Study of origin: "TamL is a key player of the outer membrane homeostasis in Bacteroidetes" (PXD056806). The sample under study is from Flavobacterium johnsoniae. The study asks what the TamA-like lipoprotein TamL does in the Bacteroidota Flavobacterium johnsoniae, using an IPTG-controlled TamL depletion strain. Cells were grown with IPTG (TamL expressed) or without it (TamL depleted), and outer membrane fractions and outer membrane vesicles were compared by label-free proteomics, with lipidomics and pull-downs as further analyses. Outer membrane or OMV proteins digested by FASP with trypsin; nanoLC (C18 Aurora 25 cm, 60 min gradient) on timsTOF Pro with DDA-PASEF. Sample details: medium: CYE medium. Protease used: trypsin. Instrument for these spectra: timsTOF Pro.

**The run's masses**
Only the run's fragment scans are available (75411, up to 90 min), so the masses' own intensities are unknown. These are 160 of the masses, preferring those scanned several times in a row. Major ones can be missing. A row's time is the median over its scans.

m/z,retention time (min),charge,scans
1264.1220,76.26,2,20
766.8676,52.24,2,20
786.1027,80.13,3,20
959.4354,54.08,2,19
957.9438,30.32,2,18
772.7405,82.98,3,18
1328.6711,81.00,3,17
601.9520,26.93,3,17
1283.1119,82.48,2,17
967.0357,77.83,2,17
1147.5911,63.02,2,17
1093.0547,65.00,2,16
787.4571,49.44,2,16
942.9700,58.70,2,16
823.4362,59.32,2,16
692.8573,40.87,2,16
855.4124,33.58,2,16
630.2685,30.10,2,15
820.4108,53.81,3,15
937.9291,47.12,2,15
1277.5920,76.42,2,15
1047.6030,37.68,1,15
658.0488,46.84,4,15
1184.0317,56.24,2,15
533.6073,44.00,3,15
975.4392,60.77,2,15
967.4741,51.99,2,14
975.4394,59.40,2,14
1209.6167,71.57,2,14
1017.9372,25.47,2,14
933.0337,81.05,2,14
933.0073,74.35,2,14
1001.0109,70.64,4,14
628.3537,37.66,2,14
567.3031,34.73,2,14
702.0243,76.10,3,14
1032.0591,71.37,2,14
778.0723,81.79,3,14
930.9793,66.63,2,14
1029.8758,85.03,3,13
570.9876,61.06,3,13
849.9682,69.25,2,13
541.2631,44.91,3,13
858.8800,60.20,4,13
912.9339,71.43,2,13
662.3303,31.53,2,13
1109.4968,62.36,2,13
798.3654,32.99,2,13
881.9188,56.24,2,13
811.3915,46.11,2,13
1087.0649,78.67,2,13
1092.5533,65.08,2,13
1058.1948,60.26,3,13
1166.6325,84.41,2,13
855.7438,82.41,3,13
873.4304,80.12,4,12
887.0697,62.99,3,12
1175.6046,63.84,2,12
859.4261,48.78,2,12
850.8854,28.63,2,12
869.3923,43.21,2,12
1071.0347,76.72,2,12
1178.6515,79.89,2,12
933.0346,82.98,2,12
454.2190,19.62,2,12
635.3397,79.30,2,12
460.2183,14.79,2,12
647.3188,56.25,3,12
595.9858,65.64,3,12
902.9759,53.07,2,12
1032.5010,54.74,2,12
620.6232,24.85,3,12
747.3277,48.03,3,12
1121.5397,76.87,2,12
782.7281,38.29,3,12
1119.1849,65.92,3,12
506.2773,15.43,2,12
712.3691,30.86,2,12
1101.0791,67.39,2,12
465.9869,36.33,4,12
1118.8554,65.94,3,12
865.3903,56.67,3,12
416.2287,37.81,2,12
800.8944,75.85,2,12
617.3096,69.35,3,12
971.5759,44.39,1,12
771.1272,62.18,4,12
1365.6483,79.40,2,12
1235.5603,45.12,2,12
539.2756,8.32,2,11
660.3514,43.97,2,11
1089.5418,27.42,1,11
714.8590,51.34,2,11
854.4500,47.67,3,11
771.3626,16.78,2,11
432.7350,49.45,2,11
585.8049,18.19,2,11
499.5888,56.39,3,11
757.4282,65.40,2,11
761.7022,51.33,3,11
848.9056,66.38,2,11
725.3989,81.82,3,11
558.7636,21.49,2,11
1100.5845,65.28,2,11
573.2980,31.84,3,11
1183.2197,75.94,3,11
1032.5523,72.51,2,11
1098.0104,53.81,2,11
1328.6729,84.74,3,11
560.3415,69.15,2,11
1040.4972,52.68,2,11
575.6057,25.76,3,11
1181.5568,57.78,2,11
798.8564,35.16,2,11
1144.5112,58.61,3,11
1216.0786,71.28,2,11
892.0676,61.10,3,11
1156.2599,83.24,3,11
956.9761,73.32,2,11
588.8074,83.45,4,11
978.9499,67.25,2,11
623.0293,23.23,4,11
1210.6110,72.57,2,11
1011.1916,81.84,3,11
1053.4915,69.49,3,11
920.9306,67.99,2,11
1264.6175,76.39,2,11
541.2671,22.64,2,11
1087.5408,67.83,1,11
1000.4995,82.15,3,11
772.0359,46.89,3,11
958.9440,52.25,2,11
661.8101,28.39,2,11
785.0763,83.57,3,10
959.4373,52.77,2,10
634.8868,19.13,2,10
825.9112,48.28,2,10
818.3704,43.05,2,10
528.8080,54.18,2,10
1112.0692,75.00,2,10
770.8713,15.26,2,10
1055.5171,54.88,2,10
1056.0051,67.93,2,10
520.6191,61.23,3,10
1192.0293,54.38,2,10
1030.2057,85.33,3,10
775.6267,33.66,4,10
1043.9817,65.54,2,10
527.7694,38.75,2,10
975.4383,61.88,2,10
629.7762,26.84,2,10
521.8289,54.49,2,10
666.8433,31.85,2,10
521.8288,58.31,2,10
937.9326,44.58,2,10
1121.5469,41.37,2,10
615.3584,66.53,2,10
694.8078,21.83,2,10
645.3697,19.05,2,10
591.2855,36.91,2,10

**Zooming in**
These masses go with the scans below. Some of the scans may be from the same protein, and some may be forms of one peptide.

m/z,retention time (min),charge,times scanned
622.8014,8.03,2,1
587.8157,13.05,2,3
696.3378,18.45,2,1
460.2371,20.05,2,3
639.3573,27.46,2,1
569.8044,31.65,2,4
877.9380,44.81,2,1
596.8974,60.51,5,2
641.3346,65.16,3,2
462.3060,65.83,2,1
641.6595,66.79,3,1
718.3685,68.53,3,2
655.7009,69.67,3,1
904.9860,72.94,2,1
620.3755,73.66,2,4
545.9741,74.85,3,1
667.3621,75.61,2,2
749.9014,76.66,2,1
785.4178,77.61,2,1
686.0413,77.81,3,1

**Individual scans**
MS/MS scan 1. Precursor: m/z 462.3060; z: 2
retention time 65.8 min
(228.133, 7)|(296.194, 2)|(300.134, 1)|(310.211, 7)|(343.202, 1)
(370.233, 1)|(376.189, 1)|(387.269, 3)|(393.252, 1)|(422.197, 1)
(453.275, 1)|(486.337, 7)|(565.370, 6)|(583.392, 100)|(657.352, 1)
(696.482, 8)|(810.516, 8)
Identified fragments:
m/z 228.133: b2
m/z 310.211: int(IPV)
m/z 387.269: y3
m/z 486.337: y4
m/z 583.392: y5
m/z 810.516: y7
Sequence: LNIPVIVR, probability 99%

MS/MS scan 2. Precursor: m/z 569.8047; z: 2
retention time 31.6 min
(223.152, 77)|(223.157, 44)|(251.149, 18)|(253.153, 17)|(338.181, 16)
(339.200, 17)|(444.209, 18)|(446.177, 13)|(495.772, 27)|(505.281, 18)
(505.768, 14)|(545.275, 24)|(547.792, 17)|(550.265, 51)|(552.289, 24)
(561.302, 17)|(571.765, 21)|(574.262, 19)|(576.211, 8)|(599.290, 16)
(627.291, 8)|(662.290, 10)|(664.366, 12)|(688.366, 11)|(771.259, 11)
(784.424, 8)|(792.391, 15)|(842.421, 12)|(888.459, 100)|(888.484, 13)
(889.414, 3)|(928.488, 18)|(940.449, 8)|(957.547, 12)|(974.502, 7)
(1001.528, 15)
Identified fragments:
m/z 223.157: a2
m/z 251.149: b2
m/z 338.181: y2
m/z 339.200: int(PIQ)
m/z 550.265: y4
m/z 561.302: precursor-NH3 2+
m/z 888.459: y7
m/z 1001.528: y8
Sequence: HLPIQPDYR, probability 99%

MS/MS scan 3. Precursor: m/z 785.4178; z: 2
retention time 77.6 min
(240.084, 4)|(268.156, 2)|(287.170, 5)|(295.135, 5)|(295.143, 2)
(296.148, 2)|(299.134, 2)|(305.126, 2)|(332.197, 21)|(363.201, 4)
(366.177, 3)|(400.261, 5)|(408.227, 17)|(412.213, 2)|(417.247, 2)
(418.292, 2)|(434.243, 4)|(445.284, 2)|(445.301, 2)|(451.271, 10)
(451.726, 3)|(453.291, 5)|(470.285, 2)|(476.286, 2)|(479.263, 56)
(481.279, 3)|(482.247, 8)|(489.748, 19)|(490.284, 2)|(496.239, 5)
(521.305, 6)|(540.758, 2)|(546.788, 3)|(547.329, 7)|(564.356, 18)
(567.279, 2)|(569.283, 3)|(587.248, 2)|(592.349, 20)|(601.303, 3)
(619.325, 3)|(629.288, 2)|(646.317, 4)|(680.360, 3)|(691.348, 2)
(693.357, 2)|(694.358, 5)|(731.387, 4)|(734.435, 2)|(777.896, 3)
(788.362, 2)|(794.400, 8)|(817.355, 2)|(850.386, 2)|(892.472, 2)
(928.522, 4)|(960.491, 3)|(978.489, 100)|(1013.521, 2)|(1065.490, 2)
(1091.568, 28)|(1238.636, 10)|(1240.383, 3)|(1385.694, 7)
Identified fragments:
m/z 295.143: int(FF)
m/z 299.134: int(PSN)
m/z 332.197: b3
m/z 408.227: int(IFF)
m/z 451.271: a4
m/z 479.263: b4
m/z 489.748: y9 2+
m/z 496.239: y4
m/z 564.356: a5
m/z 567.279: y5
m/z 592.349: b5
m/z 646.317: int(PSNLAY)
m/z 680.360: y6
m/z 693.357: y12 2+
m/z 794.400: y7
m/z 978.489: y9
m/z 1091.568: y10
m/z 1238.636: y11
m/z 1385.694: y12
Sequence: AIFFLPSNLAYGEK, probability 99%

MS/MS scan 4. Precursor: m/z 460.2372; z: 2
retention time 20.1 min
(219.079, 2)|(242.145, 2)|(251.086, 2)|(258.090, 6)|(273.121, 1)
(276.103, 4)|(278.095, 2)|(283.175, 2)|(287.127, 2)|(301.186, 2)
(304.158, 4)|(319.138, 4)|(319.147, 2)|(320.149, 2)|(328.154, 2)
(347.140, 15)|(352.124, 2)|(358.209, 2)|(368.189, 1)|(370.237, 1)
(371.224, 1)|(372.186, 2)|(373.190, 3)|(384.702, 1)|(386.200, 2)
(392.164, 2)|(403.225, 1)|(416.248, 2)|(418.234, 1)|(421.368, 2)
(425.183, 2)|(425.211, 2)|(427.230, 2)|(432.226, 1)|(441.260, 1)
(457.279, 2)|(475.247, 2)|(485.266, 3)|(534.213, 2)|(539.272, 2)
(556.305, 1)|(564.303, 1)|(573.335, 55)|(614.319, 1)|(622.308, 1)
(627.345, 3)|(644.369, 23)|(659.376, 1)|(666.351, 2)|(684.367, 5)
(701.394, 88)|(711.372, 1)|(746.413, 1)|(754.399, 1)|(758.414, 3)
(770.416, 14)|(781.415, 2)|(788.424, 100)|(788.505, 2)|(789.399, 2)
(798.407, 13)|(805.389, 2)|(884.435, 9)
Identified fragments:
m/z 219.079: b2
m/z 258.090: b3-H2O
m/z 276.103: b3
m/z 304.158: y2
m/z 347.140: b4
m/z 386.200: y3-NH3
m/z 403.225: y3
m/z 556.305: y5-NH3
m/z 573.335: y5
m/z 627.345: y6-NH3
m/z 644.369: y6
m/z 684.367: y7-NH3
m/z 701.394: y7
m/z 770.416: y8-H2O
m/z 788.424: y8
Sequence: MSGAIGVER, probability 99%

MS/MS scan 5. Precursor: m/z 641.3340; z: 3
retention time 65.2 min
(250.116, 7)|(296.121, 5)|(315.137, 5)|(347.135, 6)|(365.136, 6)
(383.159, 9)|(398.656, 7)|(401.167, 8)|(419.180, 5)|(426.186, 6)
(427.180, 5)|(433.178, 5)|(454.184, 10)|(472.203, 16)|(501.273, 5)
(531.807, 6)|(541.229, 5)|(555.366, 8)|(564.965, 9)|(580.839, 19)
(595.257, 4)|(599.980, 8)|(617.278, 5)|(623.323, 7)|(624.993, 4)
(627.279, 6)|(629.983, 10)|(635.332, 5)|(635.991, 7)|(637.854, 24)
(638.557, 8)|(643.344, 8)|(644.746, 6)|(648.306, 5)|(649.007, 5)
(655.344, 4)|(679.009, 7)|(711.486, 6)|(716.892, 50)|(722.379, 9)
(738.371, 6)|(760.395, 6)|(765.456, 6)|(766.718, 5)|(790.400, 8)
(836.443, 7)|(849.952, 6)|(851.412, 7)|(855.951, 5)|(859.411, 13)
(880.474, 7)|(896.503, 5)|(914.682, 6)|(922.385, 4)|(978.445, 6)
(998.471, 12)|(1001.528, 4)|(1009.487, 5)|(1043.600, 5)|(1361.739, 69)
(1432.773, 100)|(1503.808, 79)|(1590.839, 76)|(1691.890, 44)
Identified fragments: -
Sequence: no peptide assigned

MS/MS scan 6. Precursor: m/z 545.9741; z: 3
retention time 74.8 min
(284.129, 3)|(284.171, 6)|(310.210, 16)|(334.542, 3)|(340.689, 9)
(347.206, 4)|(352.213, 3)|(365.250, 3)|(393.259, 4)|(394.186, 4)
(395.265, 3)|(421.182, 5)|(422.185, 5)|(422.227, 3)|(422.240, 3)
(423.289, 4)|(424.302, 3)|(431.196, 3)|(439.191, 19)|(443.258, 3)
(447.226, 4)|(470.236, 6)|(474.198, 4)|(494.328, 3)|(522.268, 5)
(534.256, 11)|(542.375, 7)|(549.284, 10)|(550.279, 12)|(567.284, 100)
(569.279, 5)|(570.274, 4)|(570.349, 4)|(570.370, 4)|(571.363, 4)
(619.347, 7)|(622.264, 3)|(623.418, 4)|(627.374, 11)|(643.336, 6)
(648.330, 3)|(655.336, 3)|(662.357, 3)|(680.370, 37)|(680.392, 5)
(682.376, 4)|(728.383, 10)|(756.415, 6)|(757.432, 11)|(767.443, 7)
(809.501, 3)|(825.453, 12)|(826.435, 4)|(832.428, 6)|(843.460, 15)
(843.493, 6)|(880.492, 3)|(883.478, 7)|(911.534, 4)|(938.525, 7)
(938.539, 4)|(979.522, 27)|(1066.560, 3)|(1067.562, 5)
Identified fragments:
m/z 284.171: y2
m/z 310.210: b3
m/z 340.689: y6 2+
m/z 421.182: int(PGEH)
m/z 423.289: b4
m/z 470.236: y4
m/z 549.284: y5-H2O
m/z 567.284: y5
m/z 570.370: b5
m/z 627.374: b6
m/z 655.336: y12-NH3 2+
m/z 662.357: y6-H2O
m/z 680.370: y6
m/z 756.415: b7
m/z 825.453: b8-H2O
m/z 843.460: b8
m/z 880.492: y8
m/z 938.539: b9-H2O
m/z 1066.560: y10
Sequence: PLVIFGESILPGEHK, probability 99%

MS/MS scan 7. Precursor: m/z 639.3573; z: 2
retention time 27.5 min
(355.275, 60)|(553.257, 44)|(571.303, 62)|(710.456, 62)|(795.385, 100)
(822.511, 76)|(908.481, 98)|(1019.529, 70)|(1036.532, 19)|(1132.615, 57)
Identified fragments:
m/z 553.257: y4
m/z 795.385: y6
m/z 908.481: y7
m/z 1036.532: y8
Sequence: LKQILENEYK, probability 90%

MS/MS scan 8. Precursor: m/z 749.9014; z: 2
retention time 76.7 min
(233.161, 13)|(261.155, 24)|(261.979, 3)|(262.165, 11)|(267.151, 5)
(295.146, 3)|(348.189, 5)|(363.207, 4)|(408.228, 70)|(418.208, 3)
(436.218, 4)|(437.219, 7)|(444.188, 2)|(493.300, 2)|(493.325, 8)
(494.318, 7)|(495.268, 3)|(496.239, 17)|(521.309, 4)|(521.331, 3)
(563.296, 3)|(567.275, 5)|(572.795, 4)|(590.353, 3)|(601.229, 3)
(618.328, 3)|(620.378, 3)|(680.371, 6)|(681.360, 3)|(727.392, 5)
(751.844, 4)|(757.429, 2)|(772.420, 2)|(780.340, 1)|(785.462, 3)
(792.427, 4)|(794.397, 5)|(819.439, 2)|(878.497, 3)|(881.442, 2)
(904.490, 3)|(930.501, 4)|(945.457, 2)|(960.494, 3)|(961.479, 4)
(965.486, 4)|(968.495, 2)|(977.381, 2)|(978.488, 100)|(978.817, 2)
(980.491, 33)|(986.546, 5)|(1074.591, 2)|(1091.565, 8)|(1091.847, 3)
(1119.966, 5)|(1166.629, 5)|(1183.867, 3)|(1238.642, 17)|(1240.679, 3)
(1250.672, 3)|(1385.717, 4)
Against scan 3, this peptide measures about 71.03 Da lighter. Shared peaks include that scan's y4, y5, y6, y7, y9, y10, y11 and y12. Moved by the same mass: scan 3's b4 to 408.228 (b3 here), b5 to 521.309 (b4 here).
Identified fragments:
m/z 233.161: a2
m/z 261.155: b2
m/z 267.151: int(FF-CO)
m/z 295.146: int(FF)
m/z 348.189: int(LAY)
m/z 408.228: b3
m/z 496.239: y4
m/z 521.309: b4
m/z 567.275: y5
m/z 680.371: y6
m/z 794.397: y7
m/z 819.439: b7
m/z 881.442: y8
m/z 960.494: y9-H2O
m/z 961.479: y9-NH3
m/z 978.488: y9
m/z 986.546: b9-NH3
m/z 1091.565: y10
m/z 1166.629: b10
m/z 1238.642: y11
m/z 1385.717: y12
Sequence: IFFLPSNLAYGEK, probability 99%

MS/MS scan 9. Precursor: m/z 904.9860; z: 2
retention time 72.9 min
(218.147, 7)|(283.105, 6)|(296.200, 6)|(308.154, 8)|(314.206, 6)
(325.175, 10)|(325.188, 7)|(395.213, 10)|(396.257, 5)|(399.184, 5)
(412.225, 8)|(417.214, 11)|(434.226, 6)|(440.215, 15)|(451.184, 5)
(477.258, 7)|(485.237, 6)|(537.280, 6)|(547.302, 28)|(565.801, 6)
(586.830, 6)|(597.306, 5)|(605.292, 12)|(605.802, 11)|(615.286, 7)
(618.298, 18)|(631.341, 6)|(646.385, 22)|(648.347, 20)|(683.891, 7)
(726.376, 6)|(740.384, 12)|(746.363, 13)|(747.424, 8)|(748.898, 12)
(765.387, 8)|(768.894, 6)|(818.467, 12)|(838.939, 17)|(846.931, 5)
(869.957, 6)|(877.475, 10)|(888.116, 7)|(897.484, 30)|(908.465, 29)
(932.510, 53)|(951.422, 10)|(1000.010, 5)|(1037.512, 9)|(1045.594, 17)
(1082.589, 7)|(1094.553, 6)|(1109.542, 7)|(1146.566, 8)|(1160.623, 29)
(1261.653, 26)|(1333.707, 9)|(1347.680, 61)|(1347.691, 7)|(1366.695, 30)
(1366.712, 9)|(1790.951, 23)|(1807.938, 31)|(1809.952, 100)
Identified fragments:
m/z 218.147: y2
m/z 296.200: b3-H2O
m/z 314.206: b3
m/z 434.226: y4
m/z 451.184: int(YATD)
m/z 547.302: y5
m/z 631.341: y12 2+
m/z 646.385: y6
m/z 746.363: b7-H2O
m/z 747.424: y7
m/z 818.467: y8
m/z 877.475: b8
m/z 932.510: y9
m/z 1045.594: y10
m/z 1146.566: b11-NH3
m/z 1160.623: y11
m/z 1261.653: y12
Sequence: SLIYATDINATVLDTAK, probability 99%

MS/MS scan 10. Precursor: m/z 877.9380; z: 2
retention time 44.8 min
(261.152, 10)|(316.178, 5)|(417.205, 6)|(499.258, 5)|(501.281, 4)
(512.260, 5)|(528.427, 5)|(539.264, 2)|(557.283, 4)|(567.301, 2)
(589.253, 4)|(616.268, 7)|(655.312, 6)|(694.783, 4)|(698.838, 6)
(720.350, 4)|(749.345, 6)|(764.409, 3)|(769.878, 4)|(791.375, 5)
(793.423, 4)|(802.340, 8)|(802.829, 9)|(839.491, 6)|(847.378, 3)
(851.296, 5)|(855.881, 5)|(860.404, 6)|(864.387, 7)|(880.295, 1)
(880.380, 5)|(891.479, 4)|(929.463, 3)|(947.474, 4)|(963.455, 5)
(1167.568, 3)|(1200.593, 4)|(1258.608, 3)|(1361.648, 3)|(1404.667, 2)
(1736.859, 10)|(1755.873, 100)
Identified fragments:
m/z 261.152: y2
m/z 499.258: b4
m/z 864.387: y8
m/z 891.479: b8
m/z 963.455: y9
Sequence: HTIFGHVVSGMDNVNK, probability 90%

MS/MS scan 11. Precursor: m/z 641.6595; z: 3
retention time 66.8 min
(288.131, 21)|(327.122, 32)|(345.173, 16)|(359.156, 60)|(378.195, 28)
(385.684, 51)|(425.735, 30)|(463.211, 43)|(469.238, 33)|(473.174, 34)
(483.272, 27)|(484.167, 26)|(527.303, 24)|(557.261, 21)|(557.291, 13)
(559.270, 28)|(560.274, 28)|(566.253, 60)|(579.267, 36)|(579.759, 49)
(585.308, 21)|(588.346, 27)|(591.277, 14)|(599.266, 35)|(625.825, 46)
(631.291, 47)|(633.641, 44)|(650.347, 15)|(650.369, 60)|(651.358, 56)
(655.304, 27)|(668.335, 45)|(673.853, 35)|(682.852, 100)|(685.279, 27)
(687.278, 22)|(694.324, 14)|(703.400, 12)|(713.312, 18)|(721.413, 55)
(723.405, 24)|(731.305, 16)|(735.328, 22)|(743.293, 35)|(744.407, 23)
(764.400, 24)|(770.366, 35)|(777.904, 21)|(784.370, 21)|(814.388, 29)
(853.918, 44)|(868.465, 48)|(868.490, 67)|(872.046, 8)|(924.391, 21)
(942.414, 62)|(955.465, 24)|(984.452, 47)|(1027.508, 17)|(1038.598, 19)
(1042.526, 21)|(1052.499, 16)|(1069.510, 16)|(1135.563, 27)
Identified fragments:
m/z 359.156: int(AATD)
m/z 425.735: y8-H2O 2+
m/z 559.270: b6
m/z 625.825: y12-NH3 2+
m/z 650.369: y6
m/z 673.853: y13-H2O 2+
m/z 682.852: y13 2+
m/z 703.400: y7-H2O
m/z 721.413: y7
m/z 770.366: b8
m/z 868.490: y8
m/z 924.391: b10-H2O
m/z 942.414: b10
m/z 1038.598: y10
Sequence: TVAATDPNDGIFATISTTK, probability 90%

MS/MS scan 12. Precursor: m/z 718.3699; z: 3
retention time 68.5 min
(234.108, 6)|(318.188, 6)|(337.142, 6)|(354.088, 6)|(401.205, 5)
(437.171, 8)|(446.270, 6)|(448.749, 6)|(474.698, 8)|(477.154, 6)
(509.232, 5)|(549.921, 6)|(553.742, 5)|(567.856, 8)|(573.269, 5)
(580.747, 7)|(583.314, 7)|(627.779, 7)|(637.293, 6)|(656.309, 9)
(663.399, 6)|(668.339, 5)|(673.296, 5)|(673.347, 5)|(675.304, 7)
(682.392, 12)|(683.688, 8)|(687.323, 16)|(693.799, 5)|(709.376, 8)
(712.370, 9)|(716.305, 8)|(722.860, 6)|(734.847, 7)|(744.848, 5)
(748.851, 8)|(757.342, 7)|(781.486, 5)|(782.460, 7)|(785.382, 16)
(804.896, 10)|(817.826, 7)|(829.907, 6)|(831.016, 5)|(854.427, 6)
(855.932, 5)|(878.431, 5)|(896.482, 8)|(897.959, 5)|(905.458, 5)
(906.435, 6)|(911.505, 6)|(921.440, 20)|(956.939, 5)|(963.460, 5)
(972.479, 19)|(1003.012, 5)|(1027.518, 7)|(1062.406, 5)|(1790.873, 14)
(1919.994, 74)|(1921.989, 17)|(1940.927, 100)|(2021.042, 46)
Identified fragments:
m/z 234.108: y2
m/z 448.749: y8 2+
m/z 583.314: y5
m/z 656.309: y12 2+
m/z 682.392: y6
m/z 712.370: precursor-H2O 3+
m/z 854.427: b15 2+
m/z 896.482: y8
m/z 921.440: y16 2+
m/z 1027.518: y18 2+
m/z 1919.994: b17
m/z 1940.927: y17
m/z 2021.042: b18
Sequence: VIVSWKENDGEDVVHLVTN, probability 99%

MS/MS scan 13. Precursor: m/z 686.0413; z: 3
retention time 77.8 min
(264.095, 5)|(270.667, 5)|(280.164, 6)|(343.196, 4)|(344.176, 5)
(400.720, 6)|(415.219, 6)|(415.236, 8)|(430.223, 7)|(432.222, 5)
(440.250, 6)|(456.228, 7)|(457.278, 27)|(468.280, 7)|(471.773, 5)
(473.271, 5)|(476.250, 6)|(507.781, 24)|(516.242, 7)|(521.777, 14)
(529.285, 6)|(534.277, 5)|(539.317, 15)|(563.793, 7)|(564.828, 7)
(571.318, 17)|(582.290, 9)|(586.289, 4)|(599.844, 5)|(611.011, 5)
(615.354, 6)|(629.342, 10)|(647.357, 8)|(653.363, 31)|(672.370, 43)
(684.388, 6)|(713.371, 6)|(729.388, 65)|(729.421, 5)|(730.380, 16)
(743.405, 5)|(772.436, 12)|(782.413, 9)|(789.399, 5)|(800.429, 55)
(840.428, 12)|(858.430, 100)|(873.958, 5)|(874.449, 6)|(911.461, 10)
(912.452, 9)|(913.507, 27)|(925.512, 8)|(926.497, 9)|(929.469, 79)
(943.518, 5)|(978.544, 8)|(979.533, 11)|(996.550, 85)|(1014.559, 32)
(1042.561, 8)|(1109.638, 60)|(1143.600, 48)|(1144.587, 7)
Identified fragments:
m/z 343.196: y3-NH3
m/z 415.219: int(TLAE)
m/z 432.222: int(VANF)
m/z 440.250: y4-NH3
m/z 456.228: y9-H2O 2+
m/z 457.278: y4
m/z 468.280: b5
m/z 476.250: int(NFIT)
m/z 521.777: y10 2+
m/z 539.317: b6
m/z 563.793: y11-NH3 2+
m/z 571.318: y5
m/z 653.363: b7
m/z 672.370: y6
m/z 729.388: y7
m/z 772.436: a8
m/z 782.413: b8-H2O
m/z 800.429: b8
m/z 840.428: y8-H2O
m/z 858.430: y8
m/z 911.461: y9-H2O
m/z 912.452: y9-NH3
m/z 913.507: b9
m/z 929.469: y9
m/z 996.550: b10-H2O
m/z 1014.559: b10
m/z 1042.561: y10
m/z 1109.638: b11-H2O
m/z 1143.600: y11
Sequence: APVTVANFITLAEGTNPNVK, probability 99%

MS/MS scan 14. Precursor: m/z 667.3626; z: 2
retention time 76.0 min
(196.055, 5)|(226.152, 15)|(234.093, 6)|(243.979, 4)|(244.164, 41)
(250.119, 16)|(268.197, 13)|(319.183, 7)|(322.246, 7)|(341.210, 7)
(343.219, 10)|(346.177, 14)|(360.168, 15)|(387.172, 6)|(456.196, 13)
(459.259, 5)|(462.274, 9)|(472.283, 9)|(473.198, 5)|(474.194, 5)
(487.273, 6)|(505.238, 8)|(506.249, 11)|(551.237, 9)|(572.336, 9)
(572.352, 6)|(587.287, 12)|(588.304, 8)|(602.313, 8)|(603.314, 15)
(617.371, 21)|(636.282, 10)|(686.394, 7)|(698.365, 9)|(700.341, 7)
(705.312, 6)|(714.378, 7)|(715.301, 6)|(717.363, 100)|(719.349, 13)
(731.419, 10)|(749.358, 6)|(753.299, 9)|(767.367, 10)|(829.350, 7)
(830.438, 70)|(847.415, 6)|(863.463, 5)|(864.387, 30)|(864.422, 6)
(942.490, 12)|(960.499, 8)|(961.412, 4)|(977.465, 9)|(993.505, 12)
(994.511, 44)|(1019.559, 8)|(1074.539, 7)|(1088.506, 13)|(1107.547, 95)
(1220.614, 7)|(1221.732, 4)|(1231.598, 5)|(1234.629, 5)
Identified fragments:
m/z 226.152: y2-H2O
m/z 244.164: y2
m/z 472.283: y4
m/z 505.238: int(NYLN)
m/z 602.313: y10-NH3 2+
m/z 603.314: y5
m/z 617.371: b5
m/z 700.341: y6-NH3
m/z 714.378: b6-NH3
m/z 717.363: y6
m/z 731.419: b6
m/z 830.438: y7
m/z 993.505: y8
m/z 1107.547: y9
m/z 1220.614: y10
Sequence: LLNYLNMLDPK, probability 99%

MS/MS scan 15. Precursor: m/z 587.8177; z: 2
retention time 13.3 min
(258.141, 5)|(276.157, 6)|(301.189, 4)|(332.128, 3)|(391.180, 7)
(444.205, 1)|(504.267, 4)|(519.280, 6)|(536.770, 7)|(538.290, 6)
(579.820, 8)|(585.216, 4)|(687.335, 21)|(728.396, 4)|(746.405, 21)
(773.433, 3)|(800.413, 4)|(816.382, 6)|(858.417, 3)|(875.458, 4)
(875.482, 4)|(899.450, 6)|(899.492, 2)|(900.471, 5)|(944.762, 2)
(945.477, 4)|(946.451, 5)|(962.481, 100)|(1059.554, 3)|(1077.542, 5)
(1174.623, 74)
Identified fragments:
m/z 258.141: y2-H2O
m/z 276.157: y2
m/z 391.180: y3
m/z 519.280: y4
m/z 538.290: y9 2+
m/z 728.396: y6-H2O
m/z 746.405: y6
m/z 858.417: y7-NH3
m/z 875.458: y7
m/z 899.492: b8
m/z 962.481: y8
Sequence: VLSENIKDEK, probability 99%

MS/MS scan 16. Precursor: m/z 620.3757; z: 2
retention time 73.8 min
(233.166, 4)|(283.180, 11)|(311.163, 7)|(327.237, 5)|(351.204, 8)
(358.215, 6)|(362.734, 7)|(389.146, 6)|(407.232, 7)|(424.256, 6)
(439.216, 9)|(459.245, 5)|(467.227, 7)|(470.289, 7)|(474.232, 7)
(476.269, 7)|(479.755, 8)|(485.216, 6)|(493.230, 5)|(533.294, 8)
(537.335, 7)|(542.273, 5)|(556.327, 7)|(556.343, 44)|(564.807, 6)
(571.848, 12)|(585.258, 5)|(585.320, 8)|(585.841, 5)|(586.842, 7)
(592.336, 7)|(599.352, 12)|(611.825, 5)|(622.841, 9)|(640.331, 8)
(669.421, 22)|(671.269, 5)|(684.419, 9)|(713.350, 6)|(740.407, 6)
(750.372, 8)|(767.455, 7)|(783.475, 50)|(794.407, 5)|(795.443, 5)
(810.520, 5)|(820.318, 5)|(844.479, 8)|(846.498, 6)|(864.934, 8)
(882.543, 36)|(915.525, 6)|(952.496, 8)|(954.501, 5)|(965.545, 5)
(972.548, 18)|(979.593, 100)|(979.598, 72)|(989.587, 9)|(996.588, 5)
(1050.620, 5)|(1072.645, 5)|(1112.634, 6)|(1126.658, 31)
Identified fragments:
m/z 233.166: a2
m/z 358.215: b3
m/z 424.256: int(PVNL)
m/z 556.343: y5
m/z 669.421: y6
m/z 684.419: b6
m/z 783.475: y7
m/z 882.543: y8
m/z 979.593: y9
m/z 1126.658: y10
Sequence: IFPVNLPALQK, probability 99%

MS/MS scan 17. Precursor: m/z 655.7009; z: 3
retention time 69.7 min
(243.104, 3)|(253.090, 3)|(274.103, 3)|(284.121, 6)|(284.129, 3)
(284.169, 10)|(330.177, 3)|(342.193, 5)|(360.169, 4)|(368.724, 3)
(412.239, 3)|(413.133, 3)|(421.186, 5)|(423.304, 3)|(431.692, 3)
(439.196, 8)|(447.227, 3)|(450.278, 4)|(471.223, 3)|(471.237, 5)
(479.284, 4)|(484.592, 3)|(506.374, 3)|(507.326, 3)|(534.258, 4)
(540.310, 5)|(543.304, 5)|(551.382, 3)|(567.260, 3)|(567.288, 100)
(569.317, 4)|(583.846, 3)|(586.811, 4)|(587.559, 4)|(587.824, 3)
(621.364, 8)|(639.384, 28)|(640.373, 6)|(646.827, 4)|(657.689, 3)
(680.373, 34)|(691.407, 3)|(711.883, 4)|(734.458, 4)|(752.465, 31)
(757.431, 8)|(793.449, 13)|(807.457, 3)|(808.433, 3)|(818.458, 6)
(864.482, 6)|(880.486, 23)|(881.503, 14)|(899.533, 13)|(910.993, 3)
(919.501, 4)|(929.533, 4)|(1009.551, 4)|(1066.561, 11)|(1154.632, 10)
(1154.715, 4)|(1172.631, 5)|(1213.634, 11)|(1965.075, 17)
Relative to scan 6, this peptide measures about 329.18 Da heavier. Shared peaks include that scan's y2, y5, y6, y8 and y10. Moved by the same mass: that scan's b3 to 639.384 (b6 here), b4 to 752.465 (b7 here), b5 to 899.533 (b8 here), b8 to 1172.631 (b11 here).
Identified fragments:
m/z 274.103: int(GES)
m/z 284.121: int(PGE)
m/z 284.169: y2
m/z 330.177: b3
m/z 421.186: int(PGEH)
m/z 450.278: b8 2+
m/z 540.310: b5
m/z 543.304: b10 2+
m/z 567.288: y5
m/z 586.811: b11 2+
m/z 621.364: b6-H2O
m/z 639.384: b6
m/z 680.373: y6
m/z 734.458: b7-H2O
m/z 752.465: b7
m/z 793.449: y7
m/z 818.458: y15 2+
m/z 880.486: y8
m/z 899.533: b8
m/z 1009.551: y9
m/z 1066.561: y10
m/z 1154.632: b11-H2O
m/z 1172.631: b11
m/z 1213.634: y11
m/z 1965.075: precursor
Sequence: NSKPLVIFGESILPGEHK, probability 99%

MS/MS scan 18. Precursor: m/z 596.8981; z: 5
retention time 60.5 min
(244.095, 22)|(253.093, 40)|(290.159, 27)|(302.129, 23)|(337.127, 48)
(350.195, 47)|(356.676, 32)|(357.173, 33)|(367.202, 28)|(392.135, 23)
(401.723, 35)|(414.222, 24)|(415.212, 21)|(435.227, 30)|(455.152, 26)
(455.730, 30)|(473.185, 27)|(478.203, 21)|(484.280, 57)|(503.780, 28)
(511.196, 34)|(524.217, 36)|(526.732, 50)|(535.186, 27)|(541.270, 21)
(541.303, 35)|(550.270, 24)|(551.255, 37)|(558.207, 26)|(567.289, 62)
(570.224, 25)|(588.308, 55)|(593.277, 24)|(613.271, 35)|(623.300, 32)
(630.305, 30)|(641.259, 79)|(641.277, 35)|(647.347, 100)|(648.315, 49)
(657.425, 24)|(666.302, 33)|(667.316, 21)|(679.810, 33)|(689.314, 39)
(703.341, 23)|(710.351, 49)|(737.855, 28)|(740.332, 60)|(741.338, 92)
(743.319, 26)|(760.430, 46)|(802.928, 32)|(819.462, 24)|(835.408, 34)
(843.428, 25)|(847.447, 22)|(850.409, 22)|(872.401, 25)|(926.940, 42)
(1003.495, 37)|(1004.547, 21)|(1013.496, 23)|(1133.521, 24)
Identified fragments:
m/z 357.173: int(GDAI)
m/z 478.203: b5
m/z 484.280: y4
m/z 570.224: int(PHDGY)
m/z 613.271: a6
m/z 641.259: b6
m/z 647.347: y5
m/z 648.315: y11 2+
m/z 679.810: b13-H2O 2+
m/z 740.332: b7
m/z 760.430: y6
m/z 802.928: y14 2+
m/z 835.408: b8-H2O
m/z 843.428: b16 2+
m/z 1003.495: y9
Sequence: APHDGYVINANHSPIVYEGDAIYHISK, probability 90%

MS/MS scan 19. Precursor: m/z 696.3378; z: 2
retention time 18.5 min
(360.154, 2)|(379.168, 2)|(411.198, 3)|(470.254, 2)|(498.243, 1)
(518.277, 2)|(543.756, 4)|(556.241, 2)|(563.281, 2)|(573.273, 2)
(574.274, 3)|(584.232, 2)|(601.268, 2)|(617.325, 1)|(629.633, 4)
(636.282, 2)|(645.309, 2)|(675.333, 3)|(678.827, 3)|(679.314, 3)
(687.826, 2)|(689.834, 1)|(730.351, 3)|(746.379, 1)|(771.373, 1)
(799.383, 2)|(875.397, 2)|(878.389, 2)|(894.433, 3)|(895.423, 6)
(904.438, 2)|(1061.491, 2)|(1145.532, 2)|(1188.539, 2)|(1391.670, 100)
Identified fragments:
m/z 498.243: b4
m/z 573.273: y10 2+
m/z 645.309: b5
m/z 687.826: precursor-NH3 2+
m/z 730.351: y7-NH3
m/z 875.397: b7
m/z 894.433: y8
m/z 1145.532: y10
m/z 1188.539: b10
m/z 1391.670: precursor
Sequence: FVNHFTEANQGK, probability 90%

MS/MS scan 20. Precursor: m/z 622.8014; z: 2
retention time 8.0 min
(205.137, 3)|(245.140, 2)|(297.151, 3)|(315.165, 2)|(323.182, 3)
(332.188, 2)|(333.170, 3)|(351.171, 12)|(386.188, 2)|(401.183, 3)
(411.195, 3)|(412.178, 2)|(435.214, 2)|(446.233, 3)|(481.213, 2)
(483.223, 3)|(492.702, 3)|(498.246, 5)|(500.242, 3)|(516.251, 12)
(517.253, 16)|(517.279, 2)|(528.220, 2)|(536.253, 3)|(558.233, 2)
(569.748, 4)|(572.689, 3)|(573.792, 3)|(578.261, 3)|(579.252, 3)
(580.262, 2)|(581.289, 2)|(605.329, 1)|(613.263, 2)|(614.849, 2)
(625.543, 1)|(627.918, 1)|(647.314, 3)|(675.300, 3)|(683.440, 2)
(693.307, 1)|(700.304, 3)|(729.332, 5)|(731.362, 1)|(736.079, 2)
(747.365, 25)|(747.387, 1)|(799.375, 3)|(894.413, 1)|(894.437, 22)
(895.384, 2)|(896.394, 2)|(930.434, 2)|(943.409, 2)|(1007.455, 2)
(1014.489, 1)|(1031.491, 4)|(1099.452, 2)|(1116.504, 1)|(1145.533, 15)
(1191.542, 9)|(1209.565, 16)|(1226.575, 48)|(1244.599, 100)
Against scan 19, this peptide measures about 147.07 Da lighter. Recurring here: that scan's y8 and y10. Shifted by that mass: scan 19's b4 to 351.171 (b3 here), b5 to 498.246 (b4 here).
Identified fragments:
m/z 315.165: y3-NH3
m/z 323.182: a3
m/z 332.188: y3
m/z 333.170: b3-H2O
m/z 351.171: b3
m/z 446.233: y4
m/z 481.213: b4-NH3
m/z 498.246: b4
m/z 500.242: y5-NH3
m/z 516.251: y9 2+
m/z 517.279: y5
m/z 581.289: b5-H2O
m/z 747.365: y7
m/z 799.375: b7
m/z 894.437: y8
m/z 896.394: b8-NH3
m/z 1031.491: y9
m/z 1145.533: y10
m/z 1244.599: precursor
Sequence: VNHFTEANQGK, probability 99%

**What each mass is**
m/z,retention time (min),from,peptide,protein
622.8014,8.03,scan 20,VNHFTEANQGK,von Willebrand factor type A domain-containing protein (A0A1M5QP23)
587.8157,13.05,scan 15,VLSENIKDEK,tRNA-(Ms[2]io[6]A)-hydroxylase (A0A1M5GF53)
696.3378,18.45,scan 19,FVNHFTEANQGK,von Willebrand factor type A domain-containing protein (A0A1M5QP23)
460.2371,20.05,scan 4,MSGAIGVER,rplS
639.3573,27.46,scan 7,LKQILENEYK,Pyrimidine operon attenuation protein / uracil phosphoribosyltransferase (A0A1M5IAZ9)
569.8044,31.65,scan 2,HLPIQPDYR,Pyrimidine operon attenuation protein / uracil phosphoribosyltransferase (A0A1M5IAZ9)
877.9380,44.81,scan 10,HTIFGHVVSGMDNVNK,ppiB
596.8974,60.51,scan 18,APHDGYVINANHSPIVYEGDAIYHISK,Succinylglutamate desuccinylase/aspartoacylase (A5FM02)
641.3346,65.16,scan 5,no label,-
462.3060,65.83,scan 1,LNIPVIVR,Succinylglutamate desuccinylase/aspartoacylase (A5FM02)
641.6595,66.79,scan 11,TVAATDPNDGIFATISTTK,ppiB
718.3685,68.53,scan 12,VIVSWKENDGEDVVHLVTN,Pyrimidine operon attenuation protein / uracil phosphoribosyltransferase (A0A1M5IAZ9)
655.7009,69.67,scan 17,NSKPLVIFGESILPGEHK,Succinylglutamate desuccinylase/aspartoacylase (A5FM02)
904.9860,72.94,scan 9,SLIYATDINATVLDTAK,"MCP methyltransferase, CheR-type (A0A1M5MN66)"
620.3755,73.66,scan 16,IFPVNLPALQK,rplS
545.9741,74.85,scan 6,PLVIFGESILPGEHK,Succinylglutamate desuccinylase/aspartoacylase (A5FM02)
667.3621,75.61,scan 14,LLNYLNMLDPK,Succinylglutamate desuccinylase/aspartoacylase (A5FM02)
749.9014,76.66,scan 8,IFFLPSNLAYGEK,ppiB
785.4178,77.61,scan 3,AIFFLPSNLAYGEK,ppiB
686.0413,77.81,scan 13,APVTVANFITLAEGTNPNVK,ppiB

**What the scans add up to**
- Scans 1, 6, 14, 17 and 18: 5 peptides of Succinylglutamate desuccinylase/aspartoacylase (Fjoh_0725, A5FM02). These scans cover residues 3-20, 35-42, 223-233 and 292-318 of its 326 residues.
- Scans 2, 7 and 12: 3 peptides of Pyrimidine operon attenuation protein / uracil phosphoribosyltransferase (SAMN05444388_10216, A0A1M5IAZ9). These scans cover residues 99-108, 191-199 and 211-229 of its 229 residues.
- Scans 3, 8, 10, 11 and 13: 5 peptides of peptidylprolyl isomerase (ppiB, Q8KRN2). These scans cover residues 32-50, 62-81, 165-180 and 334-347 of its 372 residues.
- Scans 4 and 16: 2 peptides of Large ribosomal subunit protein bL19 (rplS, A5FHV5). These scans cover residues 65-84 of its 116 residues.
- Scans 19 and 20: 2 peptides of von Willebrand factor type A domain-containing protein (SAMN05444388_10793, A0A1M5QP23). These scans cover residues 335-346 of its 372 residues.